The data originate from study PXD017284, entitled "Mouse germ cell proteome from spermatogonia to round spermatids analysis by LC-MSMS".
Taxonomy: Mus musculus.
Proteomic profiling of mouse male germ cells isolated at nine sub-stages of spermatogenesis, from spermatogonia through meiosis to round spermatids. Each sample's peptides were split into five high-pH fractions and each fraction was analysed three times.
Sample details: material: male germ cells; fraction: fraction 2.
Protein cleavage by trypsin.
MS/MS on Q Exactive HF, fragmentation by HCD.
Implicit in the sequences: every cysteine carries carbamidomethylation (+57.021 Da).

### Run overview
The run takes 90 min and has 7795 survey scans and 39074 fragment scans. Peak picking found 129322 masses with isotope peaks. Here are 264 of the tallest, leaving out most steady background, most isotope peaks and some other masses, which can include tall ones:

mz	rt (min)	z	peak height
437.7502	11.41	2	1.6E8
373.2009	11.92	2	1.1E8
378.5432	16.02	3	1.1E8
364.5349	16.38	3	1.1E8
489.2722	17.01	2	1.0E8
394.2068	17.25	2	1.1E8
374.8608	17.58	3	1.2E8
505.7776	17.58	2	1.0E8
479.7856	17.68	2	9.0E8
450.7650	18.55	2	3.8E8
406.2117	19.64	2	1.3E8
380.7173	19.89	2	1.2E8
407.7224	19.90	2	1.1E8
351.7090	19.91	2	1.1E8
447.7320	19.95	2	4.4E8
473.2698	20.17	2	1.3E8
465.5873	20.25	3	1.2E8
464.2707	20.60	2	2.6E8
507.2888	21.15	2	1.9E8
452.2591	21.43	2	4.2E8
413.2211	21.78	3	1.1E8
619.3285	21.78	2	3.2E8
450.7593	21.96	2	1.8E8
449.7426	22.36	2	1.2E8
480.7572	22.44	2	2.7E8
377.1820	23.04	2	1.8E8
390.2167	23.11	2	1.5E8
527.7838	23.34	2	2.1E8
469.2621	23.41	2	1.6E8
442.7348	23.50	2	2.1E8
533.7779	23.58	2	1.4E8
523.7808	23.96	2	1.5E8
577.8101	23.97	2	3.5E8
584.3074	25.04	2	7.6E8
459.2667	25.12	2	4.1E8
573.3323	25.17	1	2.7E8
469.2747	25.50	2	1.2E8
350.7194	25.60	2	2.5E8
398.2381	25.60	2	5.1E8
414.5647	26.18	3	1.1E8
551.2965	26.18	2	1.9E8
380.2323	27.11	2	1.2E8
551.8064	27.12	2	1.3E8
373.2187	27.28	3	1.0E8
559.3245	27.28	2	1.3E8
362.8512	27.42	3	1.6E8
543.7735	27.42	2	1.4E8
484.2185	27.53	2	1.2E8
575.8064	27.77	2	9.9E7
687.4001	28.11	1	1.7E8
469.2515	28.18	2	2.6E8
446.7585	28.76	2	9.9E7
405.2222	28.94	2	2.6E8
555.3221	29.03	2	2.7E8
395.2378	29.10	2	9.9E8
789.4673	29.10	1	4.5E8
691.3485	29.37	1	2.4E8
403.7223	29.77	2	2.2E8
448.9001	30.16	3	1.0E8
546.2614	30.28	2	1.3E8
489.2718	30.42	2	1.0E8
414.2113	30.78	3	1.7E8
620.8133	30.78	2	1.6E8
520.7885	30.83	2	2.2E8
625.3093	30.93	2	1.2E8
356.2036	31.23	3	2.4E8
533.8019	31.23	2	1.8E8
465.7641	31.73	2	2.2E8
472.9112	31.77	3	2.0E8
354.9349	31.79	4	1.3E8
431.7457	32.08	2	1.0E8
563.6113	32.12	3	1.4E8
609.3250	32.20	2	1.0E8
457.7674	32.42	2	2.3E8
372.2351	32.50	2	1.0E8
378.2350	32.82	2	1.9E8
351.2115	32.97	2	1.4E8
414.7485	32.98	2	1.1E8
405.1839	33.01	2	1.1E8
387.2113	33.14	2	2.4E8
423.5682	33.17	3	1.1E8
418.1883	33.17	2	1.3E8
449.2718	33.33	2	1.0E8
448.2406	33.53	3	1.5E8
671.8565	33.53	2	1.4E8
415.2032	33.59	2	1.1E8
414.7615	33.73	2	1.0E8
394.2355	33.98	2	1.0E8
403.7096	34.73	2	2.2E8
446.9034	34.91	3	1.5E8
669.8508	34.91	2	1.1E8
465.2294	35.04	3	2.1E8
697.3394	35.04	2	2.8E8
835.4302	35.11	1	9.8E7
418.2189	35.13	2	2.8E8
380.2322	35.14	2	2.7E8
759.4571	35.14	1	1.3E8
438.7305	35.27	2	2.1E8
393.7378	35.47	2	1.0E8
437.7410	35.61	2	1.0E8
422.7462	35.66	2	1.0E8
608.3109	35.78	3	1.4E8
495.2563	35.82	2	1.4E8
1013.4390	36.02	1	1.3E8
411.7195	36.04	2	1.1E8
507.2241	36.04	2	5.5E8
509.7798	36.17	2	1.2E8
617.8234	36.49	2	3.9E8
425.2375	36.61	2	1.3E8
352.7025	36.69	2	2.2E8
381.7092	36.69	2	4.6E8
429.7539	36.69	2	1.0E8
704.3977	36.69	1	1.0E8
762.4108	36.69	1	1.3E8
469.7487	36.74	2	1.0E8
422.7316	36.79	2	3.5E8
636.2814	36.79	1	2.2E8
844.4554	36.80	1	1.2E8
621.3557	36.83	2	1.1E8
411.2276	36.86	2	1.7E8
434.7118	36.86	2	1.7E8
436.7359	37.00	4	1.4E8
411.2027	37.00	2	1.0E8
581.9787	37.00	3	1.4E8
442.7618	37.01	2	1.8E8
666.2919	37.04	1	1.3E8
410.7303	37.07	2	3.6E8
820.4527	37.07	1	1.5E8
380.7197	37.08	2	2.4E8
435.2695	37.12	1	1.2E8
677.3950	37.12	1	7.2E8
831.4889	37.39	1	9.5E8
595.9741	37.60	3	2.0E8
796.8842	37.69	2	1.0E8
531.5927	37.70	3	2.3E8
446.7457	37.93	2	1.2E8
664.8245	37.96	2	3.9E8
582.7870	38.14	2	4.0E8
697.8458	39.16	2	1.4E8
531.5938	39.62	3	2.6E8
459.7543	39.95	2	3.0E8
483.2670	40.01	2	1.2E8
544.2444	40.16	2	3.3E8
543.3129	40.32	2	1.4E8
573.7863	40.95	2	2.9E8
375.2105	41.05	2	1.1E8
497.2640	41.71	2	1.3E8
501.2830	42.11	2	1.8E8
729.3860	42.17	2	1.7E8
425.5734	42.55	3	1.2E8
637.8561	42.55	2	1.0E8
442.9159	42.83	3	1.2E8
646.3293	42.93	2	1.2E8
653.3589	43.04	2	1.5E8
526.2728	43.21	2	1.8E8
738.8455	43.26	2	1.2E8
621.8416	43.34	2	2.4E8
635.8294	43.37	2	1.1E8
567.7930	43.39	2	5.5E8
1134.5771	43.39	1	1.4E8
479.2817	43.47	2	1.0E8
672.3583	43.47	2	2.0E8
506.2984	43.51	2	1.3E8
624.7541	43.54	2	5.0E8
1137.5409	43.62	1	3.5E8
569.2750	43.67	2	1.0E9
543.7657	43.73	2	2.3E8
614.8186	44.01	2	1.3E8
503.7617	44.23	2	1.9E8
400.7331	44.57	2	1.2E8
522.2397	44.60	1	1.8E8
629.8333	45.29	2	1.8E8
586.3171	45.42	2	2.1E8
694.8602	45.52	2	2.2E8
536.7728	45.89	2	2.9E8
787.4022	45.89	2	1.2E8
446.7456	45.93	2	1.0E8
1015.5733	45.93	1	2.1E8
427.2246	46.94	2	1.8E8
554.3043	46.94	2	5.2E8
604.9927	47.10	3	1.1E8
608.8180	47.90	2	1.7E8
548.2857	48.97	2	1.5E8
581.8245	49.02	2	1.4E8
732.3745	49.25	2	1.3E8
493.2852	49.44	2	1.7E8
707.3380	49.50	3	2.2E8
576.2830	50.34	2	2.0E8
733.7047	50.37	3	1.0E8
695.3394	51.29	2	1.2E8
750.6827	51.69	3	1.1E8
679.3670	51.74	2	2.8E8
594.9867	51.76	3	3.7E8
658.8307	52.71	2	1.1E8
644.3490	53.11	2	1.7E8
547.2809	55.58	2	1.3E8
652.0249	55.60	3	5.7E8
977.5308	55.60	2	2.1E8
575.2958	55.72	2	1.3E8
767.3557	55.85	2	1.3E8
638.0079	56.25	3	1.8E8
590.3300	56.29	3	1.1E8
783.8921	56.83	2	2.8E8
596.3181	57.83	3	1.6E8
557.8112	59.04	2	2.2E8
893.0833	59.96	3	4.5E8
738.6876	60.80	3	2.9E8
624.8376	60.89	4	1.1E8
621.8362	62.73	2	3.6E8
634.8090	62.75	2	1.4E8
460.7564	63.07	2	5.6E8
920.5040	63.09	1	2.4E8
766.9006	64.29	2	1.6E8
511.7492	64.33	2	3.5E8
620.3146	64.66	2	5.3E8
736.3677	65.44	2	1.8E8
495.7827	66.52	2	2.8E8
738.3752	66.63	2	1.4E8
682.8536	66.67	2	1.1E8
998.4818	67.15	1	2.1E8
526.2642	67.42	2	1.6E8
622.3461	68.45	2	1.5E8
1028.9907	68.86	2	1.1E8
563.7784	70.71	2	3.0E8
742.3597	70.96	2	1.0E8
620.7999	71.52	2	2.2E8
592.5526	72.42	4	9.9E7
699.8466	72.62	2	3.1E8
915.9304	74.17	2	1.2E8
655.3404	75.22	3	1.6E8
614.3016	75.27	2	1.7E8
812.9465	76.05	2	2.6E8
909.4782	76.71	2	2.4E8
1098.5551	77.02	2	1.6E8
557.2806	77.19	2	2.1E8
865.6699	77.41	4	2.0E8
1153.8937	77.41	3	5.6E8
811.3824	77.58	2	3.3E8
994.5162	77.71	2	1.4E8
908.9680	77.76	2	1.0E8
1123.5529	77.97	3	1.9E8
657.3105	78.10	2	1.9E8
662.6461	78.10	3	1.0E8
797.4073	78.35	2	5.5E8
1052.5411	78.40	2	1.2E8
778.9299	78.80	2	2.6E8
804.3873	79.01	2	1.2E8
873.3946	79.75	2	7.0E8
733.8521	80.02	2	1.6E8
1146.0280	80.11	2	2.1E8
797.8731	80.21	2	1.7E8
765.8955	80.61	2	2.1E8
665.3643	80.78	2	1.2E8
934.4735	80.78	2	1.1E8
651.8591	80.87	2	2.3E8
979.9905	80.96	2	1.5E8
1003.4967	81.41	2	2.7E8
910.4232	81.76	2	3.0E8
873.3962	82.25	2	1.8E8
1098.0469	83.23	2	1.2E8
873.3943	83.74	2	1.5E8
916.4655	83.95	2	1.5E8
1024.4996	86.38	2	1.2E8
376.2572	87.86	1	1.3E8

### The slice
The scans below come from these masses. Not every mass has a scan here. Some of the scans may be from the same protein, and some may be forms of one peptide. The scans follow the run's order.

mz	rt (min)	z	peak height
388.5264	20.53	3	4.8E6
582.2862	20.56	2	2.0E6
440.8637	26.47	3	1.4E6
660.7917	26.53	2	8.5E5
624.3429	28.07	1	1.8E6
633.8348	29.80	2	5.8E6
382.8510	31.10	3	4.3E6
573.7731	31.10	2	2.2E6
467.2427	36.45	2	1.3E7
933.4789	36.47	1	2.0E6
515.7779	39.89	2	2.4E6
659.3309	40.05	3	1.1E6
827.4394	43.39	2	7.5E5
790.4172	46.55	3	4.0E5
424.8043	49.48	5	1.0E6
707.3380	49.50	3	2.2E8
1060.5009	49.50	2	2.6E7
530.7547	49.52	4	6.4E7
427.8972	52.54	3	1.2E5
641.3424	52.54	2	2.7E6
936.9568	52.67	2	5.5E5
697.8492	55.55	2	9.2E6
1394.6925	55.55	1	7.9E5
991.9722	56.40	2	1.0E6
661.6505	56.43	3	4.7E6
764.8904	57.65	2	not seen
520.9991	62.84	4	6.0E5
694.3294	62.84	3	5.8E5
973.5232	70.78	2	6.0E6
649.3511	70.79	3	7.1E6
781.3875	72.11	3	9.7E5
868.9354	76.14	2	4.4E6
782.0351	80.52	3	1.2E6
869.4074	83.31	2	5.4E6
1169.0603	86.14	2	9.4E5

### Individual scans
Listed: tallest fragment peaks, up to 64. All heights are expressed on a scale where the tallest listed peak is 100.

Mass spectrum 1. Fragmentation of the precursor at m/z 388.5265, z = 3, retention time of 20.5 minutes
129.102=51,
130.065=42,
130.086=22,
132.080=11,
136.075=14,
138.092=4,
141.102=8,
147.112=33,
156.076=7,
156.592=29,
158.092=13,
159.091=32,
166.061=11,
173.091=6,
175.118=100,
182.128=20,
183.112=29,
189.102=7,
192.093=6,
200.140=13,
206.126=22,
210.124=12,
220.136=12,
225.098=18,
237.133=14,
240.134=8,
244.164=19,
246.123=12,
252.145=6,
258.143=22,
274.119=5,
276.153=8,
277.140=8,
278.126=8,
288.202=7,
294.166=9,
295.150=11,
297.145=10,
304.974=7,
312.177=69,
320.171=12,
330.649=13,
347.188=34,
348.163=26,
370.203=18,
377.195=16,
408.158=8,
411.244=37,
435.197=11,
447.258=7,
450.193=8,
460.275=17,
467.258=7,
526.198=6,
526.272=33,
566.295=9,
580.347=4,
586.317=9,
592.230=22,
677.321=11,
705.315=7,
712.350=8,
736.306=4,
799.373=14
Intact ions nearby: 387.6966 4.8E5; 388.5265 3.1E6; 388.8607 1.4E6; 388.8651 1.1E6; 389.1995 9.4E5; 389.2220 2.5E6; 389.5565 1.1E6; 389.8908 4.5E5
Sequence: QVHSWDVHR
Assignment confidence: 0.99
Protein: Nuclear pore complex protein Nup133 (Nup133, Q8R0G9)
Ions assigned: y1 = 175.12, y2 = 312.18, y2++ = 156.59, y3 = 411.24, y3++ = 206.13, y4 = 526.27, y5 = 712.35, y1-NH3 = 158.09, y2-H2O = 294.17, y2-NH3 = 295.15, b2-H2O = 210.12, b3-NH3 = 348.16, b4-NH3 = 435.20, b6-NH3 = 736.31, a2 = 200.14, internal HS = 225.10, internal VH = 237.13, internal SW-CO = 246.12, internal SW = 274.12, immonium W = 159.09

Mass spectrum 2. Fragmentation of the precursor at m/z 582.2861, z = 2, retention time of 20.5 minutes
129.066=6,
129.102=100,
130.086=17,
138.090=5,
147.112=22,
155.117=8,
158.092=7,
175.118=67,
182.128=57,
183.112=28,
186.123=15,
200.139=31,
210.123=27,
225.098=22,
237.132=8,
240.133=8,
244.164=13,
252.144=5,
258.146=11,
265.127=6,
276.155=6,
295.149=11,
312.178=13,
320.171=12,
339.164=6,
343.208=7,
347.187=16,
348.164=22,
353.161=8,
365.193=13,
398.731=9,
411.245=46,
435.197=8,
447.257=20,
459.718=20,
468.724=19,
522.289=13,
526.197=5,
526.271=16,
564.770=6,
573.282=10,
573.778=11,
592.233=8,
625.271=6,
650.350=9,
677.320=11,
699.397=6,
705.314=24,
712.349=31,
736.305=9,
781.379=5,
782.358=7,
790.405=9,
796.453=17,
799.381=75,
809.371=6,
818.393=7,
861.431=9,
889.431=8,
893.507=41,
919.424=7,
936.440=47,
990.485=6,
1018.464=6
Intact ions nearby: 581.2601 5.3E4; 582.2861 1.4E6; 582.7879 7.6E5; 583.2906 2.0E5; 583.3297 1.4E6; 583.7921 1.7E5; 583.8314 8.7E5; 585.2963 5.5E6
Same neutral mass as scan 1, at another charge and at about the same time. Recurring here: that scan's y1, y2, y3, y4 and y5.
Sequence: QVHSWDVHR
Assignment confidence: 0.99
Protein: Nuclear pore complex protein Nup133 (Nup133, Q8R0G9)
Ions assigned: y1 = 175.12, y2 = 312.18, y3 = 411.25, y4 = 526.27, y5 = 712.35, y6 = 799.38, y7 = 936.44, y7++ = 468.72, b3 = 365.19, y1-NH3 = 158.09, y2-NH3 = 295.15, y6-NH3 = 782.36, y7-H2O++ = 459.72, b2-H2O = 210.12, b3-NH3 = 348.16, b4-NH3 = 435.20, b6-NH3 = 736.31, a2 = 200.14, precursor-H2O++ = 573.28, precursor-NH3++ = 573.78, internal HS = 225.10, internal VH = 237.13

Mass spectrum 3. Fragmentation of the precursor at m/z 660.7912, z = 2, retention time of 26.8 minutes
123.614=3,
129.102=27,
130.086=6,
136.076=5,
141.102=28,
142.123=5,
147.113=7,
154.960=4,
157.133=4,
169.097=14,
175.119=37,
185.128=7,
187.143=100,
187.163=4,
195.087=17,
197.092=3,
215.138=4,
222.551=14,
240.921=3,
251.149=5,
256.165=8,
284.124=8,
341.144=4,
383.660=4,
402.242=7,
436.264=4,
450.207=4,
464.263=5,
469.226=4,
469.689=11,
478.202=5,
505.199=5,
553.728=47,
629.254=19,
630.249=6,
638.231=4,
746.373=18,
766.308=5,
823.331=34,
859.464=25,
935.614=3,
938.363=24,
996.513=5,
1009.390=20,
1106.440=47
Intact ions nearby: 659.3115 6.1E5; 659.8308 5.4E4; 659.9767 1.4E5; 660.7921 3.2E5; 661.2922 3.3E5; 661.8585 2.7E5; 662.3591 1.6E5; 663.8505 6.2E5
Sequence: TIPADGHCMYR
Assignment confidence: 0.99
Protein: OTU domain-containing protein 6A (Otud6a, Q6IE21)
Ions assigned: y1 = 175.12, y3 = 469.23, y4 = 629.25, y5 = 766.31, y5++ = 383.66, y6 = 823.33, y7 = 938.36, y7++ = 469.69, y8 = 1009.39, y8++ = 505.20, y9 = 1106.44, y9++ = 553.73, b2 = 215.14, a2 = 187.14, internal PA-CO = 141.10, internal PA = 169.10, internal GH = 195.09, internal PAD = 284.12, internal PADG = 341.14, internal PADGH = 478.20, internal PADGHC = 638.23, immonium Y = 136.08

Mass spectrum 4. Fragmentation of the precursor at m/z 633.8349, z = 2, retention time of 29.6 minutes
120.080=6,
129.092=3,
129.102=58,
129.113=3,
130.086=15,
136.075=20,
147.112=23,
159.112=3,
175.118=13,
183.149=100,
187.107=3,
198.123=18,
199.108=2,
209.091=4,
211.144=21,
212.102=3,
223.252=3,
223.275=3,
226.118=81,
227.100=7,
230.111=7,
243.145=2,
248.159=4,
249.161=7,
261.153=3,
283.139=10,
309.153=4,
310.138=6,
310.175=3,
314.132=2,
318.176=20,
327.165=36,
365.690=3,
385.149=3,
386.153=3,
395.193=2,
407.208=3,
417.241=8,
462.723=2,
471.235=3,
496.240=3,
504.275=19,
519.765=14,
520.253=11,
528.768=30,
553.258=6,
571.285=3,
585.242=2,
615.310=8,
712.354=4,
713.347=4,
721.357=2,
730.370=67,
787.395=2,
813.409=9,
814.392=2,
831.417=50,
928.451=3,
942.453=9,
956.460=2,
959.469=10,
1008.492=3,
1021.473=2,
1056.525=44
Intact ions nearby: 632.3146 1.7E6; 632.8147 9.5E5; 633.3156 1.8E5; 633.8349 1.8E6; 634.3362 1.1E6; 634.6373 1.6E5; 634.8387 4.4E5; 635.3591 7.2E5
Sequence: PIPQTPESVGNK
Assignment confidence: 0.99
Protein: Nuclear pore complex protein Nup98-Nup96 (Nup98, Q6PFD9)
Ions assigned: y1 = 147.11, y2 = 261.15, y3 = 318.18, y4 = 417.24, y5 = 504.28, y7 = 730.37, y7++ = 365.69, y8 = 831.42, y9 = 959.47, y10 = 1056.53, y10++ = 528.77, b2 = 211.14, y1-H2O = 129.10, y1-NH3 = 130.09, y2-H2O = 243.15, y6-H2O = 615.31, y7-H2O = 712.35, y7-NH3 = 713.35, y8-H2O = 813.41, y8-NH3 = 814.39, y8-H2O++ = 407.21, y9-NH3 = 942.45, y9-H2O++ = 471.24, y10-H2O++ = 519.77, y10-NH3++ = 520.25, a2 = 183.15, internal SV-CO = 159.11, internal SV = 187.11, internal PQ-CO = 198.12, internal TP = 199.11, internal PE-H2O = 209.09, internal QT-H2O = 212.10, internal PQ = 226.12, internal PE = 227.10, internal QT = 230.11, internal PQT-H2O = 309.15, internal PES = 314.13, internal PQT = 327.17, internal PQTPE = 553.26

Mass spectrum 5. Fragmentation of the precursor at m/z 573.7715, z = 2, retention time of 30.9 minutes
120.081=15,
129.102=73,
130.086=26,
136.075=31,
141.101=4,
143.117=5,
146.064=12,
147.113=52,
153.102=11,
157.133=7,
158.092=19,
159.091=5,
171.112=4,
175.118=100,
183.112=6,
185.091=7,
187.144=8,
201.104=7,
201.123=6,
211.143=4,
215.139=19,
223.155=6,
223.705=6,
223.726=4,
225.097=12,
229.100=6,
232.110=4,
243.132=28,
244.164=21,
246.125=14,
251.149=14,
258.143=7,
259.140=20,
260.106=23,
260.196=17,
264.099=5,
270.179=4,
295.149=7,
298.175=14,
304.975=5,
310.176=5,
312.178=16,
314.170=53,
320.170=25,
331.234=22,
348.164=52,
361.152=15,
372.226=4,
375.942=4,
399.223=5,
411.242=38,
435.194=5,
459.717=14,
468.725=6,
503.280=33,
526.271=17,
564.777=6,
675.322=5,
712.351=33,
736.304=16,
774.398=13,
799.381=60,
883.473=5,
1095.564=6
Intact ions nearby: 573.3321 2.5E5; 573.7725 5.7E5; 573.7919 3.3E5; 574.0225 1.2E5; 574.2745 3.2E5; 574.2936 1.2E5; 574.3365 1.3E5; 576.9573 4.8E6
Against scan 2, this peptide measures about 17.03 Da lighter. Recurring here: that scan's y1, y2, y3, y4, y5, y6 and y7++. Moved by the same mass: that scan's b3 to 348.16.
Sequence: [-17.0265]-QVHSWDVHR
Assignment confidence: 0.99
Protein: Nuclear pore complex protein Nup133 (Nup133, Q8R0G9)
Ions assigned: y1 = 175.12, y2 = 312.18, y3 = 411.24, y4 = 526.27, y5 = 712.35, y6 = 799.38, y7++ = 468.73, b3 = 348.16, b4 = 435.19, b6 = 736.30, y1-NH3 = 158.09, y2-NH3 = 295.15, y7-H2O++ = 459.72, a2 = 183.11, a3 = 320.17, precursor-H2O++ = 564.78, immonium W = 159.09

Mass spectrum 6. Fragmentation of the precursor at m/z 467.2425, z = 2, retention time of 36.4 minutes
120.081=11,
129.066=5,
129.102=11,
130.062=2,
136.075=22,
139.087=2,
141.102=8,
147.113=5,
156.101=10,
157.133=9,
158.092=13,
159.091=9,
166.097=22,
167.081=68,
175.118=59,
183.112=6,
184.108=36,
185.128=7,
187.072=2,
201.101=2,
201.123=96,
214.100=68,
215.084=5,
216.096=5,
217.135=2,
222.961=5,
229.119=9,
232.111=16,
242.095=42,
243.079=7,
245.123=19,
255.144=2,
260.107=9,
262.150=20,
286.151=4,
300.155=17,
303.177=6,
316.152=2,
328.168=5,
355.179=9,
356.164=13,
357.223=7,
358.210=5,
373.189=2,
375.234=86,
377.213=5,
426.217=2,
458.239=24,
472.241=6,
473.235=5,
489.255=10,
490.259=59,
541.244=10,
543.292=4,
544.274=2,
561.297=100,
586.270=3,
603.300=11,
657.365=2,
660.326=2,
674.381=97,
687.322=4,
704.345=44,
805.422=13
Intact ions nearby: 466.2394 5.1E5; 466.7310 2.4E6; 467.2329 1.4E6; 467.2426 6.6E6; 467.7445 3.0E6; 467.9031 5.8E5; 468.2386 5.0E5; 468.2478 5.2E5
Sequence: QMLADISR
Assignment confidence: 0.99
Protein: OTU domain-containing protein 6A (Otud6a, Q6IE21)
Ions assigned: y1 = 175.12, y2 = 262.15, y3 = 375.23, y4 = 490.26, y5 = 561.30, y6 = 674.38, y7 = 805.42, b2 = 260.11, b3 = 373.19, y1-NH3 = 158.09, y2-NH3 = 245.12, y3-H2O = 357.22, y3-NH3 = 358.21, y4-NH3 = 473.24, y5-H2O = 543.29, y5-NH3 = 544.27, b2-H2O = 242.10, b2-NH3 = 243.08, b3-H2O = 355.18, b3-NH3 = 356.16, b4-H2O = 426.22, b5-H2O = 541.24, a2 = 232.11, precursor-H2O++ = 458.24, internal LA-CO = 157.13, internal IS-H2O = 183.11, internal LA = 185.13, internal AD = 187.07, internal IS = 201.12, internal DI = 229.12, internal LAD = 300.16, internal DIS = 316.15

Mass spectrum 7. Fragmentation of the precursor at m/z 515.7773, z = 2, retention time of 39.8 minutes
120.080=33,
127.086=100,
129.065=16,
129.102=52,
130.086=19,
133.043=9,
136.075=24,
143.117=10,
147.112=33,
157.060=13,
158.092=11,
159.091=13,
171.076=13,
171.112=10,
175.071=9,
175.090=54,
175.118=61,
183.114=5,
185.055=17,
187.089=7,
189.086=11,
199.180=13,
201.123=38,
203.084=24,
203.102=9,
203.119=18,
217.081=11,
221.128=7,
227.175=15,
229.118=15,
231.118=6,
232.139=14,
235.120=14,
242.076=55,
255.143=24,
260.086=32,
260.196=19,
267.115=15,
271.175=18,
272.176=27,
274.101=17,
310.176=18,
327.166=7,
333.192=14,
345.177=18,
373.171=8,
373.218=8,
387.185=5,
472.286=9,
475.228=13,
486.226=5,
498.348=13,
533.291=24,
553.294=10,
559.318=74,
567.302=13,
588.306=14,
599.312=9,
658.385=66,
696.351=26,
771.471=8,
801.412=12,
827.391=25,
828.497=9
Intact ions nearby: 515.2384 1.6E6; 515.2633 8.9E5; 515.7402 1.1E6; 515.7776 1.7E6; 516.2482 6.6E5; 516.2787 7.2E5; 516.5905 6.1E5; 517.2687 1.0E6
Sequence: N[+0.9840]SGLVSVTPR
Assignment confidence: 0.98
Protein: Nuclear pore complex protein Nup133 (Nup133, Q8R0G9)
Ions assigned: y1 = 175.12, y3 = 373.22, y4 = 472.29, y5 = 559.32, y6 = 658.39, y7 = 771.47, y8 = 828.50, b3 = 260.09, b4 = 373.17, y1-NH3 = 158.09, y2-NH3 = 255.14, b2-H2O = 185.06, b3-H2O = 242.08, a2 = 175.07, a4 = 345.18

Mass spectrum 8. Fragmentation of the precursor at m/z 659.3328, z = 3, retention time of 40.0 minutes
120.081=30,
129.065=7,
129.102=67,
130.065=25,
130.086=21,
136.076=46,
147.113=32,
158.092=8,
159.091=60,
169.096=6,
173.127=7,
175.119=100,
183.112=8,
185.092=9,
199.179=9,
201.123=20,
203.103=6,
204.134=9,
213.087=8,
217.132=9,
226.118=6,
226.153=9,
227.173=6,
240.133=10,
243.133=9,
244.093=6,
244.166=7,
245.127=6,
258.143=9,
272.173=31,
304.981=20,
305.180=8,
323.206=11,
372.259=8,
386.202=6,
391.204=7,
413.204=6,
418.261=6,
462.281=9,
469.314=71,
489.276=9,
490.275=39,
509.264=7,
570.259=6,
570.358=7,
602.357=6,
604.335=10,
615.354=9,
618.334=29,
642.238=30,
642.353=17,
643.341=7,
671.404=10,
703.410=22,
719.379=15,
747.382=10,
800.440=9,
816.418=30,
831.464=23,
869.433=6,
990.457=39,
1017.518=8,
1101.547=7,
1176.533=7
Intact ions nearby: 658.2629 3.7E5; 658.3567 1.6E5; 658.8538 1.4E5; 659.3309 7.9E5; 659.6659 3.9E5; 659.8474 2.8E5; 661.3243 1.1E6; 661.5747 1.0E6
Sequence: RFSVQEQDWETTPPKK
Assignment confidence: 0.99
Protein: Ribosomal RNA small subunit methyltransferase NEP1 (Emg1, O35130)
Ions assigned: y1 = 147.11, y3 = 372.26, y4 = 469.31, y5 = 570.36, y6 = 671.40, y7 = 800.44, y9 = 1101.55, b3 = 391.20, b4 = 490.28, b5 = 618.33, b6 = 747.38, b8 = 990.46, b9 = 1176.53, y1-H2O = 129.10, y1-NH3 = 130.09, a4 = 462.28, a6 = 719.38, internal PPK = 323.21, immonium F = 120.08, immonium W = 159.09

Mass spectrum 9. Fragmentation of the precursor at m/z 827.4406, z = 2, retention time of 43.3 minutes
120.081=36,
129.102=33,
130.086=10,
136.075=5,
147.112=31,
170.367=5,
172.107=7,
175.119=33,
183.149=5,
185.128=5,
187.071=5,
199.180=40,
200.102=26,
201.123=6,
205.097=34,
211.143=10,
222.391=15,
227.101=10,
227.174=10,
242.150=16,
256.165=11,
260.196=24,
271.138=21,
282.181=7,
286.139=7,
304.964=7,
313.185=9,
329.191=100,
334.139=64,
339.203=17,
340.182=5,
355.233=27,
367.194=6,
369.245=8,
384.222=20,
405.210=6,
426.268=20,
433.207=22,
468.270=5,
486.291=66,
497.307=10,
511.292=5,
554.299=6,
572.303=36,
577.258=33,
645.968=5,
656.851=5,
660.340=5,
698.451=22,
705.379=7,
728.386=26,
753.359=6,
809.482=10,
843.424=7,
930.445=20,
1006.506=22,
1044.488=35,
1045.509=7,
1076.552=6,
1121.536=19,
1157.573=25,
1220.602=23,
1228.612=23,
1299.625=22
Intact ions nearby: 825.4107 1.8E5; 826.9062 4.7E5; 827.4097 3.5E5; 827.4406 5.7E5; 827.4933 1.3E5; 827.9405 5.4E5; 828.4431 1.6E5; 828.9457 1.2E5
Sequence: IIQAAINSDGGQPEIK
Assignment confidence: 0.99
Protein: Histone-lysine N-methyltransferase 2A (Kmt2a, P55200)
Ions assigned: y1 = 147.11, y2 = 260.20, y4 = 486.29, y7 = 728.39, y8 = 843.42, y9 = 930.45, y10 = 1044.49, y11 = 1157.57, y12 = 1228.61, b2 = 227.17, b3 = 355.23, b4 = 426.27, b5 = 497.31, y1-H2O = 129.10, y1-NH3 = 130.09, a2 = 199.18, internal AAI = 256.17, internal QAA = 271.14, internal IQA = 313.19, internal IQAA = 384.22

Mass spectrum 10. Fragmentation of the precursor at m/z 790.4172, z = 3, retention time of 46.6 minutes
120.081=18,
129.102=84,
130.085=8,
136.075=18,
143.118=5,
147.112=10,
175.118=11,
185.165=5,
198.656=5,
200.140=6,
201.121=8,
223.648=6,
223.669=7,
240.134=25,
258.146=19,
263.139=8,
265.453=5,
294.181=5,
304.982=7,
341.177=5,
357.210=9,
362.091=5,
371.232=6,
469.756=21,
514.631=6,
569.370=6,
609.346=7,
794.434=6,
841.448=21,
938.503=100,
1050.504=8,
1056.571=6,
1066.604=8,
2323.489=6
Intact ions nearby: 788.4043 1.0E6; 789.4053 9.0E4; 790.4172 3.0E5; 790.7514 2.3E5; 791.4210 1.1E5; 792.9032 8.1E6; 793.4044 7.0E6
Sequence: KEVIVYVDDNQKPPVGEGLNR
Assignment confidence: 0.90
Protein: Nuclear pore complex protein Nup98-Nup96 (Nup98, Q6PFD9)
Ions assigned: y1 = 175.12, y8 = 841.45, y9 = 938.50, y9++ = 469.76, y10 = 1066.60, y19++ = 1056.57, b2 = 258.15, b3 = 357.21, b5 = 569.37, b2-H2O = 240.13, internal VY = 263.14, internal PPV = 294.18, immonium Y = 136.08

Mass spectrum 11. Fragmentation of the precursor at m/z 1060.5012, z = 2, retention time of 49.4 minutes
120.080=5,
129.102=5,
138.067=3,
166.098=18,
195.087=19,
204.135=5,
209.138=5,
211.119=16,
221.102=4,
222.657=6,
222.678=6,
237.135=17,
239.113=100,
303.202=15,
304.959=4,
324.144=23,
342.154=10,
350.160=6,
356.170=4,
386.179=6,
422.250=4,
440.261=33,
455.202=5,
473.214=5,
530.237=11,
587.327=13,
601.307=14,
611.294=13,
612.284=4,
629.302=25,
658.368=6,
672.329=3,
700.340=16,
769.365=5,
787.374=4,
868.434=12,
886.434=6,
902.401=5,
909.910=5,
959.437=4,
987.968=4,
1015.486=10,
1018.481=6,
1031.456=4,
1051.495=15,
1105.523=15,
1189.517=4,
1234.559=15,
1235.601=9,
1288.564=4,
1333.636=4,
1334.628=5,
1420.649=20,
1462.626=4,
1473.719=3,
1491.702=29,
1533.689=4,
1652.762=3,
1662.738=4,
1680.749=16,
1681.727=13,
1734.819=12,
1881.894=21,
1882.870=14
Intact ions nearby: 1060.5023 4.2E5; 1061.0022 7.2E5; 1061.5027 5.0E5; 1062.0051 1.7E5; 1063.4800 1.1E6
Sequence: HTFSGVASVESSSGEAFHVGK
Assignment confidence: 0.99
Protein: Alpha-2-HS-glycoprotein (AHSG, P12763, Bos taurus), a common contaminant
Ions assigned: y2 = 204.14, y3 = 303.20, y4 = 440.26, y5 = 587.33, y6 = 658.37, y10 = 1018.48, y11 = 1105.52, y12 = 1234.56, y13 = 1333.64, y14 = 1420.65, y15 = 1491.70, y18 = 1734.82, y19 = 1881.89, b2 = 239.11, b3 = 386.18, b4 = 473.21, b5 = 530.24, b6 = 629.30, b7 = 700.34, b8 = 787.37, b9 = 886.43, b10 = 1015.49, b15 = 1462.63, b16 = 1533.69, b17 = 1680.75, y1-H2O = 129.10, y4-H2O = 422.25, y15-H2O = 1473.72, b2-H2O = 221.10, b4-H2O = 455.20, b6-H2O = 611.29, b8-H2O = 769.37, b9-H2O = 868.43, b17-H2O = 1662.74, a2 = 211.12, a6 = 601.31, a17 = 1652.76, precursor-H2O++ = 1051.50, internal HV-CO = 209.14, internal HV = 237.14, internal AFH = 356.17, immonium F = 120.08, y13 iso1 = 1334.63

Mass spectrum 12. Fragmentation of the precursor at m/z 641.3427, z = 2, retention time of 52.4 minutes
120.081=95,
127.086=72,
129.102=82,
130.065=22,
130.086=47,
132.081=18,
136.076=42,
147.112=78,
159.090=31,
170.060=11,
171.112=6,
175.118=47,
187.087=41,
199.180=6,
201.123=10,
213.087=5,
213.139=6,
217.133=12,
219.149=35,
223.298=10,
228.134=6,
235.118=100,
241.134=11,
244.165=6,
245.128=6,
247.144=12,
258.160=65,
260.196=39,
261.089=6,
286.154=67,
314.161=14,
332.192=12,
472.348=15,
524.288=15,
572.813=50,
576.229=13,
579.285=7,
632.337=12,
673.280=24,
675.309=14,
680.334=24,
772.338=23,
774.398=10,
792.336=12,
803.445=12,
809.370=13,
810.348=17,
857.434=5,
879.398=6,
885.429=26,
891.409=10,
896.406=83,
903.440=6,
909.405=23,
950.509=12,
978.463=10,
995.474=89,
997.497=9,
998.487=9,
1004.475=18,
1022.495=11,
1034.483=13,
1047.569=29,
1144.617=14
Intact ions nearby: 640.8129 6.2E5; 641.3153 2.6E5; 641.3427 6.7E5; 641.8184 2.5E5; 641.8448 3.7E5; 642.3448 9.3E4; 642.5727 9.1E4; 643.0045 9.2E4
Sequence: HPPFSEDVLLK
Assignment confidence: 0.99
Protein: Sorting nexin-8 (Snx8, Q8CFD4)
Ions assigned: y1 = 147.11, y2 = 260.20, y4 = 472.35, y7 = 803.45, y8 = 950.51, y9 = 1047.57, y9++ = 524.29, y10 = 1144.62, y10++ = 572.81, b2 = 235.12, b8 = 909.41, b9 = 1022.50, y1-H2O = 129.10, y1-NH3 = 130.09, b3-H2O = 314.16, b7-H2O = 792.34, b9-H2O = 1004.48, precursor-H2O++ = 632.34, internal PFSED = 576.23, internal PPFSED = 673.28, immonium F = 120.08
Apparently also in the isolation window: VWVSETFQER, charge 2, m/z 640.82; its peaks: y1 = 175.12, b2 = 286.15, y4 = 579.29, y5 = 680.33, y7 = 896.41, y8 = 995.47

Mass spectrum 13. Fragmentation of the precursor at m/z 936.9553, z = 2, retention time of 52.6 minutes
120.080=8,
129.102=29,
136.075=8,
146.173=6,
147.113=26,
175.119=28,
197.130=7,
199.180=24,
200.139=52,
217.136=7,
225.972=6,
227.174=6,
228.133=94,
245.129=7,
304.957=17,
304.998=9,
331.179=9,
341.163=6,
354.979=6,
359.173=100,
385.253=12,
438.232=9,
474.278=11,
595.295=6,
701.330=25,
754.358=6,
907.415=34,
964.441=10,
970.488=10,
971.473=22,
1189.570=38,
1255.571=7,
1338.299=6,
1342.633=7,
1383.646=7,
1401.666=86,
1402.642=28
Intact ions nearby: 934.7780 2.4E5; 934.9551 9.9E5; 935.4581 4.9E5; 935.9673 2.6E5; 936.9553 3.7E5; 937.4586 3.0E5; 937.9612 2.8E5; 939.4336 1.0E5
Sequence: NLMIPDGPKPQEDGSFK
Assignment confidence: 0.90
Protein: Histone-lysine N-methyltransferase 2A (Kmt2a, P55200)
Ions assigned: y1 = 147.11, y4 = 438.23, y8 = 907.42, y11 = 1189.57, y11++ = 595.30, y13 = 1401.67, y13++ = 701.33, b2 = 228.13, b3 = 359.17, y1-H2O = 129.10, y13-H2O = 1383.65, b3-H2O = 341.16, a2 = 200.14, a3 = 331.18, internal LM-CO = 217.14, internal LM = 245.13, immonium F = 120.08

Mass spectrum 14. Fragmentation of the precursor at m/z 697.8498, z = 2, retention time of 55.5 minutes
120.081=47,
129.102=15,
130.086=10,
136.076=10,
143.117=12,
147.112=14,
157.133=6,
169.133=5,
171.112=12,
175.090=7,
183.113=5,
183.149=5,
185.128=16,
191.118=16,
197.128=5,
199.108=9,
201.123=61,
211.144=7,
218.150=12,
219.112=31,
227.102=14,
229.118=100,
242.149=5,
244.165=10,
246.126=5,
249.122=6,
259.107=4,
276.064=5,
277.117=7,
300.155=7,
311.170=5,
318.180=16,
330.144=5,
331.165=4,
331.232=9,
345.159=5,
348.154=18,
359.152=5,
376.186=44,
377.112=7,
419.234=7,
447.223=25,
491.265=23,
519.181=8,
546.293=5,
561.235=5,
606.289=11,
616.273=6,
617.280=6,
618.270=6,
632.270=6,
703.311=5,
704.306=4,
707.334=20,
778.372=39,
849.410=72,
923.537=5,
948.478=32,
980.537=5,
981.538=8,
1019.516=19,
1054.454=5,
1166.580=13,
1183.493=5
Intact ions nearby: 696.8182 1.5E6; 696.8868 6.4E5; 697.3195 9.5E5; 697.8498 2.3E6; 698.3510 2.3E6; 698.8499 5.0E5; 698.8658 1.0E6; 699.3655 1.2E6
Sequence: VEFAVAATDCIAK
Assignment confidence: 0.99
Protein: Alpha-2-HS-glycoprotein (AHSG, P12763, Bos taurus), a common contaminant
Ions assigned: y1 = 147.11, y2 = 218.15, y3 = 331.23, y4 = 491.27, y5 = 606.29, y6 = 707.33, y7 = 778.37, y8 = 849.41, y9 = 948.48, y10 = 1019.52, y11 = 1166.58, b2 = 229.12, b3 = 376.19, b4 = 447.22, b5 = 546.29, y1-H2O = 129.10, y1-NH3 = 130.09, a2 = 201.12, internal AV-CO = 143.12, internal IA-CO = 157.13, internal AV = 171.11, internal IA = 185.13, internal FA-CO = 191.12, internal FA = 219.11, internal AVA = 242.15, internal EF-CO = 249.12, internal EF-H2O = 259.11, internal DC = 276.06, internal EF = 277.12, internal FAV = 318.18, internal EFA-H2O = 330.14, internal CIA = 345.16, internal EFA = 348.15, internal TDC = 377.11, immonium F = 120.08

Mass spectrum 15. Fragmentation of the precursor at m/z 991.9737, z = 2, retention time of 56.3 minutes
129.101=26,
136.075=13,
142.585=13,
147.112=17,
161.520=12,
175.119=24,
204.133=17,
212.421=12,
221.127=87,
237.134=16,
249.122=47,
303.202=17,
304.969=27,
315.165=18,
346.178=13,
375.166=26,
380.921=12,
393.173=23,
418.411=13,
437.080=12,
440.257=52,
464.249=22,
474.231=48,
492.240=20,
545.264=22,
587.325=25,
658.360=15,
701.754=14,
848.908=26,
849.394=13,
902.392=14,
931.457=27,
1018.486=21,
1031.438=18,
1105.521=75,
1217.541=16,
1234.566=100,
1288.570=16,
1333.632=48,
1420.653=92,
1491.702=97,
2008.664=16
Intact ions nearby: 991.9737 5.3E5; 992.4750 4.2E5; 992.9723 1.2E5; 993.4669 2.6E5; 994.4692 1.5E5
Against scan 11, the neutral mass is about 137.05 Da lighter. The peaks in common include scan 11's y5, y6, y10, y11, y12, y13, y14 and y15. Shifted by that mass: scan 11's b3 to 249.12 (b2 here), b5 to 393.17 (b4 here), b6 to 492.24 (b5 here).
Sequence: TFSGVASVESSSGEAFHVGK
Assignment confidence: 0.99
Protein: Alpha-2-HS-glycoprotein (AHSG, P12763, Bos taurus), a common contaminant
Ions assigned: y1 = 147.11, y2 = 204.13, y3 = 303.20, y4 = 440.26, y5 = 587.33, y6 = 658.36, y9 = 931.46, y10 = 1018.49, y11 = 1105.52, y12 = 1234.57, y13 = 1333.63, y14 = 1420.65, y15 = 1491.70, b2 = 249.12, b4 = 393.17, b5 = 492.24, y1-H2O = 129.10, y12-NH3 = 1217.54, b4-H2O = 375.17, b5-H2O = 474.23, b6-H2O = 545.26, a2 = 221.13, a5 = 464.25, internal HV = 237.13, internal SGVA = 315.17

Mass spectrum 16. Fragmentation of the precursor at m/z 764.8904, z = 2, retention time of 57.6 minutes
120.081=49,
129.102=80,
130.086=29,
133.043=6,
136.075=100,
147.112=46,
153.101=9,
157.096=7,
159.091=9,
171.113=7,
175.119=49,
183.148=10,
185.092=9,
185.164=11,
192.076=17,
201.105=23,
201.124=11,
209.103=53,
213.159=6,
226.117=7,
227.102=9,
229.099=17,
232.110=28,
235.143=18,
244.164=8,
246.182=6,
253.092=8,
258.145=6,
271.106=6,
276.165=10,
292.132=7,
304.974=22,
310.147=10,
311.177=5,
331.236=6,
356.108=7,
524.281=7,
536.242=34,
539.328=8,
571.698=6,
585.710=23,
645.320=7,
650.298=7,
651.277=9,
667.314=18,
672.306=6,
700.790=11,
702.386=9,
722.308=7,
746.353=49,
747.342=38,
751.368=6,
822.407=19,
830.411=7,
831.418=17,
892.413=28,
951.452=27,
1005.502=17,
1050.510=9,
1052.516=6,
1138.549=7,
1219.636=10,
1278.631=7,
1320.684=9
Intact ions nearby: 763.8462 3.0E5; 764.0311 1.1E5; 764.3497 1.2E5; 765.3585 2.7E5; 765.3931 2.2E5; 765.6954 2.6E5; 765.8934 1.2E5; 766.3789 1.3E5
Sequence: AHTTLLGLAN[+0.9840]METR
Assignment confidence: 0.98
Protein: Nuclear pore complex protein Nup133 (Nup133, Q8R0G9)
Ions assigned: y1 = 175.12, y2 = 276.17, y4 = 536.24, y5 = 651.28, y6 = 722.31, y8 = 892.41, y9 = 1005.50, y11 = 1219.64, y12 = 1320.68, b2 = 209.10, b3 = 310.15, b5 = 524.28

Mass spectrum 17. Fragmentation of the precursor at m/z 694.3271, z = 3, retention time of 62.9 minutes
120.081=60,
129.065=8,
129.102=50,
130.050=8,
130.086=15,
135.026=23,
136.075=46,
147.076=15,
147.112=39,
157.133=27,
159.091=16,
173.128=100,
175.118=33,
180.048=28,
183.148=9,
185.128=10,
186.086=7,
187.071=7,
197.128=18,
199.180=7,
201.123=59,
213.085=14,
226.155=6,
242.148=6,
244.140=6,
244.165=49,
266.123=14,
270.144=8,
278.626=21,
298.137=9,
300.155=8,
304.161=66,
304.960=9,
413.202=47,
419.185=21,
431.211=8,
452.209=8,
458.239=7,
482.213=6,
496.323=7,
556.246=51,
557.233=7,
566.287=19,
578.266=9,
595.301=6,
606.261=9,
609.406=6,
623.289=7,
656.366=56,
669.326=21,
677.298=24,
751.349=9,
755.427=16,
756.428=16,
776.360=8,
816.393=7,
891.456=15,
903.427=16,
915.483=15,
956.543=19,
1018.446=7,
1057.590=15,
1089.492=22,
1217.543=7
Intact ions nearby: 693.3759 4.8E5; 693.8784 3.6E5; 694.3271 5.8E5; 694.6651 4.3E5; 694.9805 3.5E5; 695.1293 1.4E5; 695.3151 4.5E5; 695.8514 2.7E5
Sequence: LADWHQLQADSFIHDER
Assignment confidence: 0.99
Protein: Nuclear pore complex protein Nup98-Nup96 (Nup98, Q6PFD9)
Ions assigned: y1 = 175.12, y2 = 304.16, y3 = 419.19, y4 = 556.25, y4++ = 278.63, y5 = 669.33, y6 = 816.39, y7 = 903.43, y8 = 1018.45, y9 = 1089.49, y10 = 1217.54, b2 = 185.13, b3 = 300.16, b5 = 623.29, b6 = 751.35, a2 = 157.13, immonium F = 120.08, immonium W = 159.09

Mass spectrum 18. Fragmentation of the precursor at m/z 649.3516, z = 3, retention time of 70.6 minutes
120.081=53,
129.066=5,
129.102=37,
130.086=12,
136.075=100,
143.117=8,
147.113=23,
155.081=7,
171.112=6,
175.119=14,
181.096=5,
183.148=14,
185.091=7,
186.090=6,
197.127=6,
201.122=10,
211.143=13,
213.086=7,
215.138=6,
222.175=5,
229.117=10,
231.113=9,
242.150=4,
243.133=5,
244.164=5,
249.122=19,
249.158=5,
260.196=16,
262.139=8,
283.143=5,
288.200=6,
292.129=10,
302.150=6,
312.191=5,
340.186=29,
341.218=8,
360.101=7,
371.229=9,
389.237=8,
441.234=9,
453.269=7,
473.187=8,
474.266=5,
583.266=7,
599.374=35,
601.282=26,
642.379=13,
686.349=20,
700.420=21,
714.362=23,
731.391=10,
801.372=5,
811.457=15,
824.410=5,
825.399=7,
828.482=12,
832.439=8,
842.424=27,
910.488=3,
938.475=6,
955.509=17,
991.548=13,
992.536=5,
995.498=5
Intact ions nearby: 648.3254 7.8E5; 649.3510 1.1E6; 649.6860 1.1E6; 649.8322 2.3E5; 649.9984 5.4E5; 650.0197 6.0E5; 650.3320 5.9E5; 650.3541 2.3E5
Sequence: KLDEDLQLYQTPLELK
Assignment confidence: 0.99
Protein: Nuclear pore complex protein Nup98-Nup96 (Nup98, Q6PFD9)
Ions assigned: y1 = 147.11, y2 = 260.20, y3 = 389.24, y5 = 599.37, y6 = 700.42, y7 = 828.48, y8 = 991.55, b5 = 601.28, b6 = 714.36, b7 = 842.42, b8 = 955.51, y1-H2O = 129.10, y1-NH3 = 130.09, y3-H2O = 371.23, y7-NH3 = 811.46, b3-NH3 = 340.19, b5-H2O = 583.27, b7-H2O = 824.41, b7-NH3 = 825.40, b8-NH3 = 938.48, internal PL-CO = 183.15, internal LD-CO = 201.12, internal PL = 211.14, internal LE-CO = 215.14, internal LD = 229.12, internal LQ = 242.15, internal LE = 243.13, internal YQ = 292.13, internal TPL = 312.19, internal DED = 360.10, internal TPLE = 441.23, internal PLEL = 453.27, internal LDED = 473.19, immonium Y = 136.08

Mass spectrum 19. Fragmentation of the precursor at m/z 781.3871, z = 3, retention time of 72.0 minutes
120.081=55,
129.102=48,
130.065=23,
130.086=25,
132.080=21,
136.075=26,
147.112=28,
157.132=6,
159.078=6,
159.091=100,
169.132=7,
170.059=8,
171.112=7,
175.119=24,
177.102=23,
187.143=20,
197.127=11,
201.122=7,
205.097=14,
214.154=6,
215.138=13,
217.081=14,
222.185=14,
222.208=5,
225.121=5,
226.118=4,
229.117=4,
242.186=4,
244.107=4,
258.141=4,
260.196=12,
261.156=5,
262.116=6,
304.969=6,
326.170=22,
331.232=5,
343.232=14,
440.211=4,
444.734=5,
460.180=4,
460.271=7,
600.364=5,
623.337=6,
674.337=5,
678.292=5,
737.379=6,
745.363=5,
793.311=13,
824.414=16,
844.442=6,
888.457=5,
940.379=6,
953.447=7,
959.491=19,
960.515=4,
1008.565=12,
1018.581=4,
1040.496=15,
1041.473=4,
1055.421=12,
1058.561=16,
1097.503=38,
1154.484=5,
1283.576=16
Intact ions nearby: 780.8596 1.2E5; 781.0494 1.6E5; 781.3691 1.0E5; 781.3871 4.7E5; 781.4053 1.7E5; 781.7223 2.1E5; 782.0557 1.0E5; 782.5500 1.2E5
Sequence: TLKESITDAVWGSESNYEAIK with an M+1 precursor
Assignment confidence: 0.99
Protein: Nuclear pore complex protein Nup133 (Nup133, Q8R0G9)
Ions assigned: y1 = 147.11, y2 = 260.20, y3 = 331.23, y4 = 460.27, y5 = 623.34, y6 = 737.38, y7 = 824.41, y8 = 953.45, y9 = 1040.50, y10 = 1097.50, y11 = 1283.58, b2 = 215.14, b3 = 343.23, b8 = 888.46, b8++ = 444.73, b9 = 959.49, b10 = 1058.56, b19++ = 1041.47, y1-H2O = 129.10, y1-NH3 = 130.09, y2-H2O = 242.19, b2-H2O = 197.13, a2 = 187.14, internal AV = 171.11, internal SI = 201.12, internal ES = 217.08, internal WG = 244.11, internal KE = 258.14, internal WGSE = 460.18, immonium Y = 136.08, immonium W = 159.09

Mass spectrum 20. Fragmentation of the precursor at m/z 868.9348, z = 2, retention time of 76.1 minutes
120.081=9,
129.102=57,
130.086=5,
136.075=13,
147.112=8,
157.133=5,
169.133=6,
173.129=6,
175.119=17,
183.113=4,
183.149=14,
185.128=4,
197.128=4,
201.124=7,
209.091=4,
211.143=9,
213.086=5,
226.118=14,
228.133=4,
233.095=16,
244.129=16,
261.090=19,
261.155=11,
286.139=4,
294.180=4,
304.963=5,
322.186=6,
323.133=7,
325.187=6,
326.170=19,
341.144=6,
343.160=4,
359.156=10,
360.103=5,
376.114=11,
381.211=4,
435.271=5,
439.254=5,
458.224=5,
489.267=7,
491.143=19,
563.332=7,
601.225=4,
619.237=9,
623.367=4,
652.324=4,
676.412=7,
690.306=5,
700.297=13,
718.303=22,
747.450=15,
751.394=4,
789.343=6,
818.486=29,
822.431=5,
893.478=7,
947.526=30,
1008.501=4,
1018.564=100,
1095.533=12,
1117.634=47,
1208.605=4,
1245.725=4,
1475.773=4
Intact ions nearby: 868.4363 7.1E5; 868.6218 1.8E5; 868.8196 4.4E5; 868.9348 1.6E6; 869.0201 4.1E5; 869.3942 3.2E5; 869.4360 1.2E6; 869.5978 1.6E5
Sequence: MEDDKVAEAAIQIFR with an M+1 precursor
Assignment confidence: 0.90
Protein: Sister chromatid cohesion protein PDS5 homolog A (Pds5a, Q6A026)
Ions assigned: y1 = 175.12, y2 = 322.19, y3 = 435.27, y4 = 563.33, y5 = 676.41, y6 = 747.45, y7 = 818.49, y8 = 947.53, y9 = 1018.56, y10 = 1117.63, y11 = 1245.73, y11++ = 623.37, y13 = 1475.77, b2 = 261.09, b3 = 376.11, b4 = 491.14, b5 = 619.24, b6 = 718.30, b7 = 789.34, b5-H2O = 601.23, b6-H2O = 700.30, a2 = 233.10, a6 = 690.31, internal AI-CO = 157.13, internal AI = 185.13, internal DK = 244.13, internal AEAA = 343.16, internal DDK = 359.16, internal EDD = 360.10, internal DDKV = 458.22, immonium F = 120.08

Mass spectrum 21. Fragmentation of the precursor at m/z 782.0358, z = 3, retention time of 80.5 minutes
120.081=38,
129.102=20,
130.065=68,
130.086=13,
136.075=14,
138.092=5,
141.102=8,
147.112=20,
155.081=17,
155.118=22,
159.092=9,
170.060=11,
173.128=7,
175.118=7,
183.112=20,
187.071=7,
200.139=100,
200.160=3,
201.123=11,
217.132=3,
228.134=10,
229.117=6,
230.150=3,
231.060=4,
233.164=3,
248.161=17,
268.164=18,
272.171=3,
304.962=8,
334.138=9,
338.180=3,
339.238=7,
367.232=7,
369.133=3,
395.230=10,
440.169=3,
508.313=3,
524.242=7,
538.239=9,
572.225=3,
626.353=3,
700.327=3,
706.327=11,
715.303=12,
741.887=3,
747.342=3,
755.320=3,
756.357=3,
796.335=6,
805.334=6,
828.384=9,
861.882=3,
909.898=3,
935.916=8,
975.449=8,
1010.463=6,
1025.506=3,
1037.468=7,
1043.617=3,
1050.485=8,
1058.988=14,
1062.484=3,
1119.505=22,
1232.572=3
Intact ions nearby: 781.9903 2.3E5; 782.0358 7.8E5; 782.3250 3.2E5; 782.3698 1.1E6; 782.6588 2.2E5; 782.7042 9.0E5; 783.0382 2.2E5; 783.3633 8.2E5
Sequence: NLPGLVQEGEPFSEEATLFTK plus a calcium ion in place of two protons (+37.947 Da), site not determined
Assignment confidence: 0.40
Protein: Staphylococcal nuclease domain-containing protein 1 (Snd1, Q78PY7), if the peptide is right
Ions assigned: y1 = 147.11, y2 = 248.16, y3 = 395.23, y4 = 508.31, y9 = 1025.51, y18++ = 1010.46, y19++ = 1058.99, y19+++ = 706.33, b2 = 228.13, y1-H2O = 129.10, y1-NH3 = 130.09, y2-H2O = 230.15, y19-NH3++ = 1050.49, a2 = 200.14, internal LPG = 268.16, internal PGLV = 367.23, immonium F = 120.08

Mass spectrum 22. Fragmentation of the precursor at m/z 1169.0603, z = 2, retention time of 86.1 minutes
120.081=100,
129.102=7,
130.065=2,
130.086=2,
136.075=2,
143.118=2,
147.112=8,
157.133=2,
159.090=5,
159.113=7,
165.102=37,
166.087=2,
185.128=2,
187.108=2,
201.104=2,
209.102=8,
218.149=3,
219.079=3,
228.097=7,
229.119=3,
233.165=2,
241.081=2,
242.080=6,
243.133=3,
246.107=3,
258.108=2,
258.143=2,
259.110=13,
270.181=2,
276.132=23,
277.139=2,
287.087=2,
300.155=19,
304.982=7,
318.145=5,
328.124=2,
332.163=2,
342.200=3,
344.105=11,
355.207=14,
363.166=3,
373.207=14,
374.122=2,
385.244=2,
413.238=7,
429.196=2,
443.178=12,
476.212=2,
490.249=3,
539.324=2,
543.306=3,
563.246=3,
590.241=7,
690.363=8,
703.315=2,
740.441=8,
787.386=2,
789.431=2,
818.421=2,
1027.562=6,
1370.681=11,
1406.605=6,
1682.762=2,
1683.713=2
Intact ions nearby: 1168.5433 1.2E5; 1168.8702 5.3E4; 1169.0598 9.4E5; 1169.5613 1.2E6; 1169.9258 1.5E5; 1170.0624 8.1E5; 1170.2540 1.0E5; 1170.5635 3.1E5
Sequence: ALDLLEYIDEEEDVSIDDLK
Assignment confidence: 0.90
Protein: Nuclear pore complex protein Nup133 (Nup133, Q8R0G9)
Ions assigned: y1 = 147.11, y4 = 490.25, y6 = 690.36, y7 = 789.43, y12 = 1406.61, y14 = 1682.76, b2 = 185.13, b3 = 300.16, b4 = 413.24, b7 = 818.42, y1-H2O = 129.10, y1-NH3 = 130.09, a2 = 157.13, a4 = 385.24, immonium Y = 136.08

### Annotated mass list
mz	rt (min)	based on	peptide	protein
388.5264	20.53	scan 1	QVHSWDVHR	Nup133
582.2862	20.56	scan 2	QVHSWDVHR	Nup133
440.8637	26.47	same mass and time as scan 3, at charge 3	TIPADGHCMYR	Otud6a
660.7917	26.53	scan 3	TIPADGHCMYR	Otud6a
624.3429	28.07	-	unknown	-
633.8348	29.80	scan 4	PIPQTPESVGNK	Nup98
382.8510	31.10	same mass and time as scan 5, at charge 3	[-17.0265]-QVHSWDVHR	Nup133
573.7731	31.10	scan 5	[-17.0265]-QVHSWDVHR	Nup133
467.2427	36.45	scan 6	QMLADISR	Otud6a
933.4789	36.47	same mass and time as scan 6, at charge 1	QMLADISR	Otud6a
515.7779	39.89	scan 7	N[+0.9840]SGLVSVTPR	Nup133
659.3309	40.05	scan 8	RFSVQEQDWETTPPKK	Emg1
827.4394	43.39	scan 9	IIQAAINSDGGQPEIK	Kmt2a
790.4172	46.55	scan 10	KEVIVYVDDNQKPPVGEGLNR	Nup98
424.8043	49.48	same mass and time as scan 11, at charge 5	HTFSGVASVESSSGEAFHVGK	AHSG of Bos taurus, a contaminant
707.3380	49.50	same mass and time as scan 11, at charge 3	HTFSGVASVESSSGEAFHVGK	AHSG of Bos taurus, a contaminant
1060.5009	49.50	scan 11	HTFSGVASVESSSGEAFHVGK	AHSG of Bos taurus, a contaminant
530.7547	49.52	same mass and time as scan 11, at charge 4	HTFSGVASVESSSGEAFHVGK	AHSG of Bos taurus, a contaminant
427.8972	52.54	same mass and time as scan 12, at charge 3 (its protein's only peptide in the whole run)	HPPFSEDVLLK	Snx8 (rests on one peptide)
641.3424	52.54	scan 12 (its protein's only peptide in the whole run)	HPPFSEDVLLK	Snx8 (rests on one peptide)
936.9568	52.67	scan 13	NLMIPDGPKPQEDGSFK	Kmt2a
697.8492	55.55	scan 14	VEFAVAATDCIAK	AHSG of Bos taurus, a contaminant
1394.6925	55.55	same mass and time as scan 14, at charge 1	VEFAVAATDCIAK	AHSG of Bos taurus, a contaminant
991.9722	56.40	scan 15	TFSGVASVESSSGEAFHVGK	AHSG of Bos taurus, a contaminant
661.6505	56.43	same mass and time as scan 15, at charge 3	TFSGVASVESSSGEAFHVGK	AHSG of Bos taurus, a contaminant
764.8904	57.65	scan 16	AHTTLLGLAN[+0.9840]METR	Nup133
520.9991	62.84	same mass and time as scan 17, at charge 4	LADWHQLQADSFIHDER	Nup98
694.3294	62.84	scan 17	LADWHQLQADSFIHDER	Nup98
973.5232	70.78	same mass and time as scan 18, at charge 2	KLDEDLQLYQTPLELK	Nup98
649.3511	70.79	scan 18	KLDEDLQLYQTPLELK	Nup98
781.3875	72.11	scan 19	TLKESITDAVWGSESNYEAIK with an M+1 precursor	Nup133
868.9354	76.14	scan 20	MEDDKVAEAAIQIFR with an M+1 precursor	Pds5a
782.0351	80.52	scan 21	NLPGLVQEGEPFSEEATLFTK + a calcium ion in place of two protons (+37.947 Da) (site open) (only a guess)	Snd1, if the peptide is right
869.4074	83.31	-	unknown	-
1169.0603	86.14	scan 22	ALDLLEYIDEEEDVSIDDLK	Nup133

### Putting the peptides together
- Scans 1, 2, 5, 7, 16, 19 and 22: 5 peptides of Nuclear pore complex protein Nup133 (Nup133, Q8R0G9). These scans cover residues 305-334, 466-475, 948-961 and 1050-1069 of its 1155 residues.
- Scans 3 and 6: 2 peptides of OTU domain-containing protein 6A (Otud6a, Q6IE21). These scans cover residues 43-50 and 146-156 of its 290 residues.
- Scans 4, 10, 17 and 18: 4 peptides of Nuclear pore complex protein Nup98-Nup96 (Nup98, Q6PFD9). These scans cover residues 666-677, 797-817, 1206-1221 and 1378-1394 of its 1816 residues.
- Scans 9 and 13: 2 peptides of Histone-lysine N-methyltransferase 2A (Kmt2a, P55200). These scans cover residues 1735-1750 and 2593-2609 of its 3966 residues.
- Scans 11, 14 and 15: 3 peptides of Alpha-2-HS-glycoprotein (AHSG, P12763, Bos taurus), a common contaminant. These scans cover residues 199-211 and 313-333 of its 359 residues.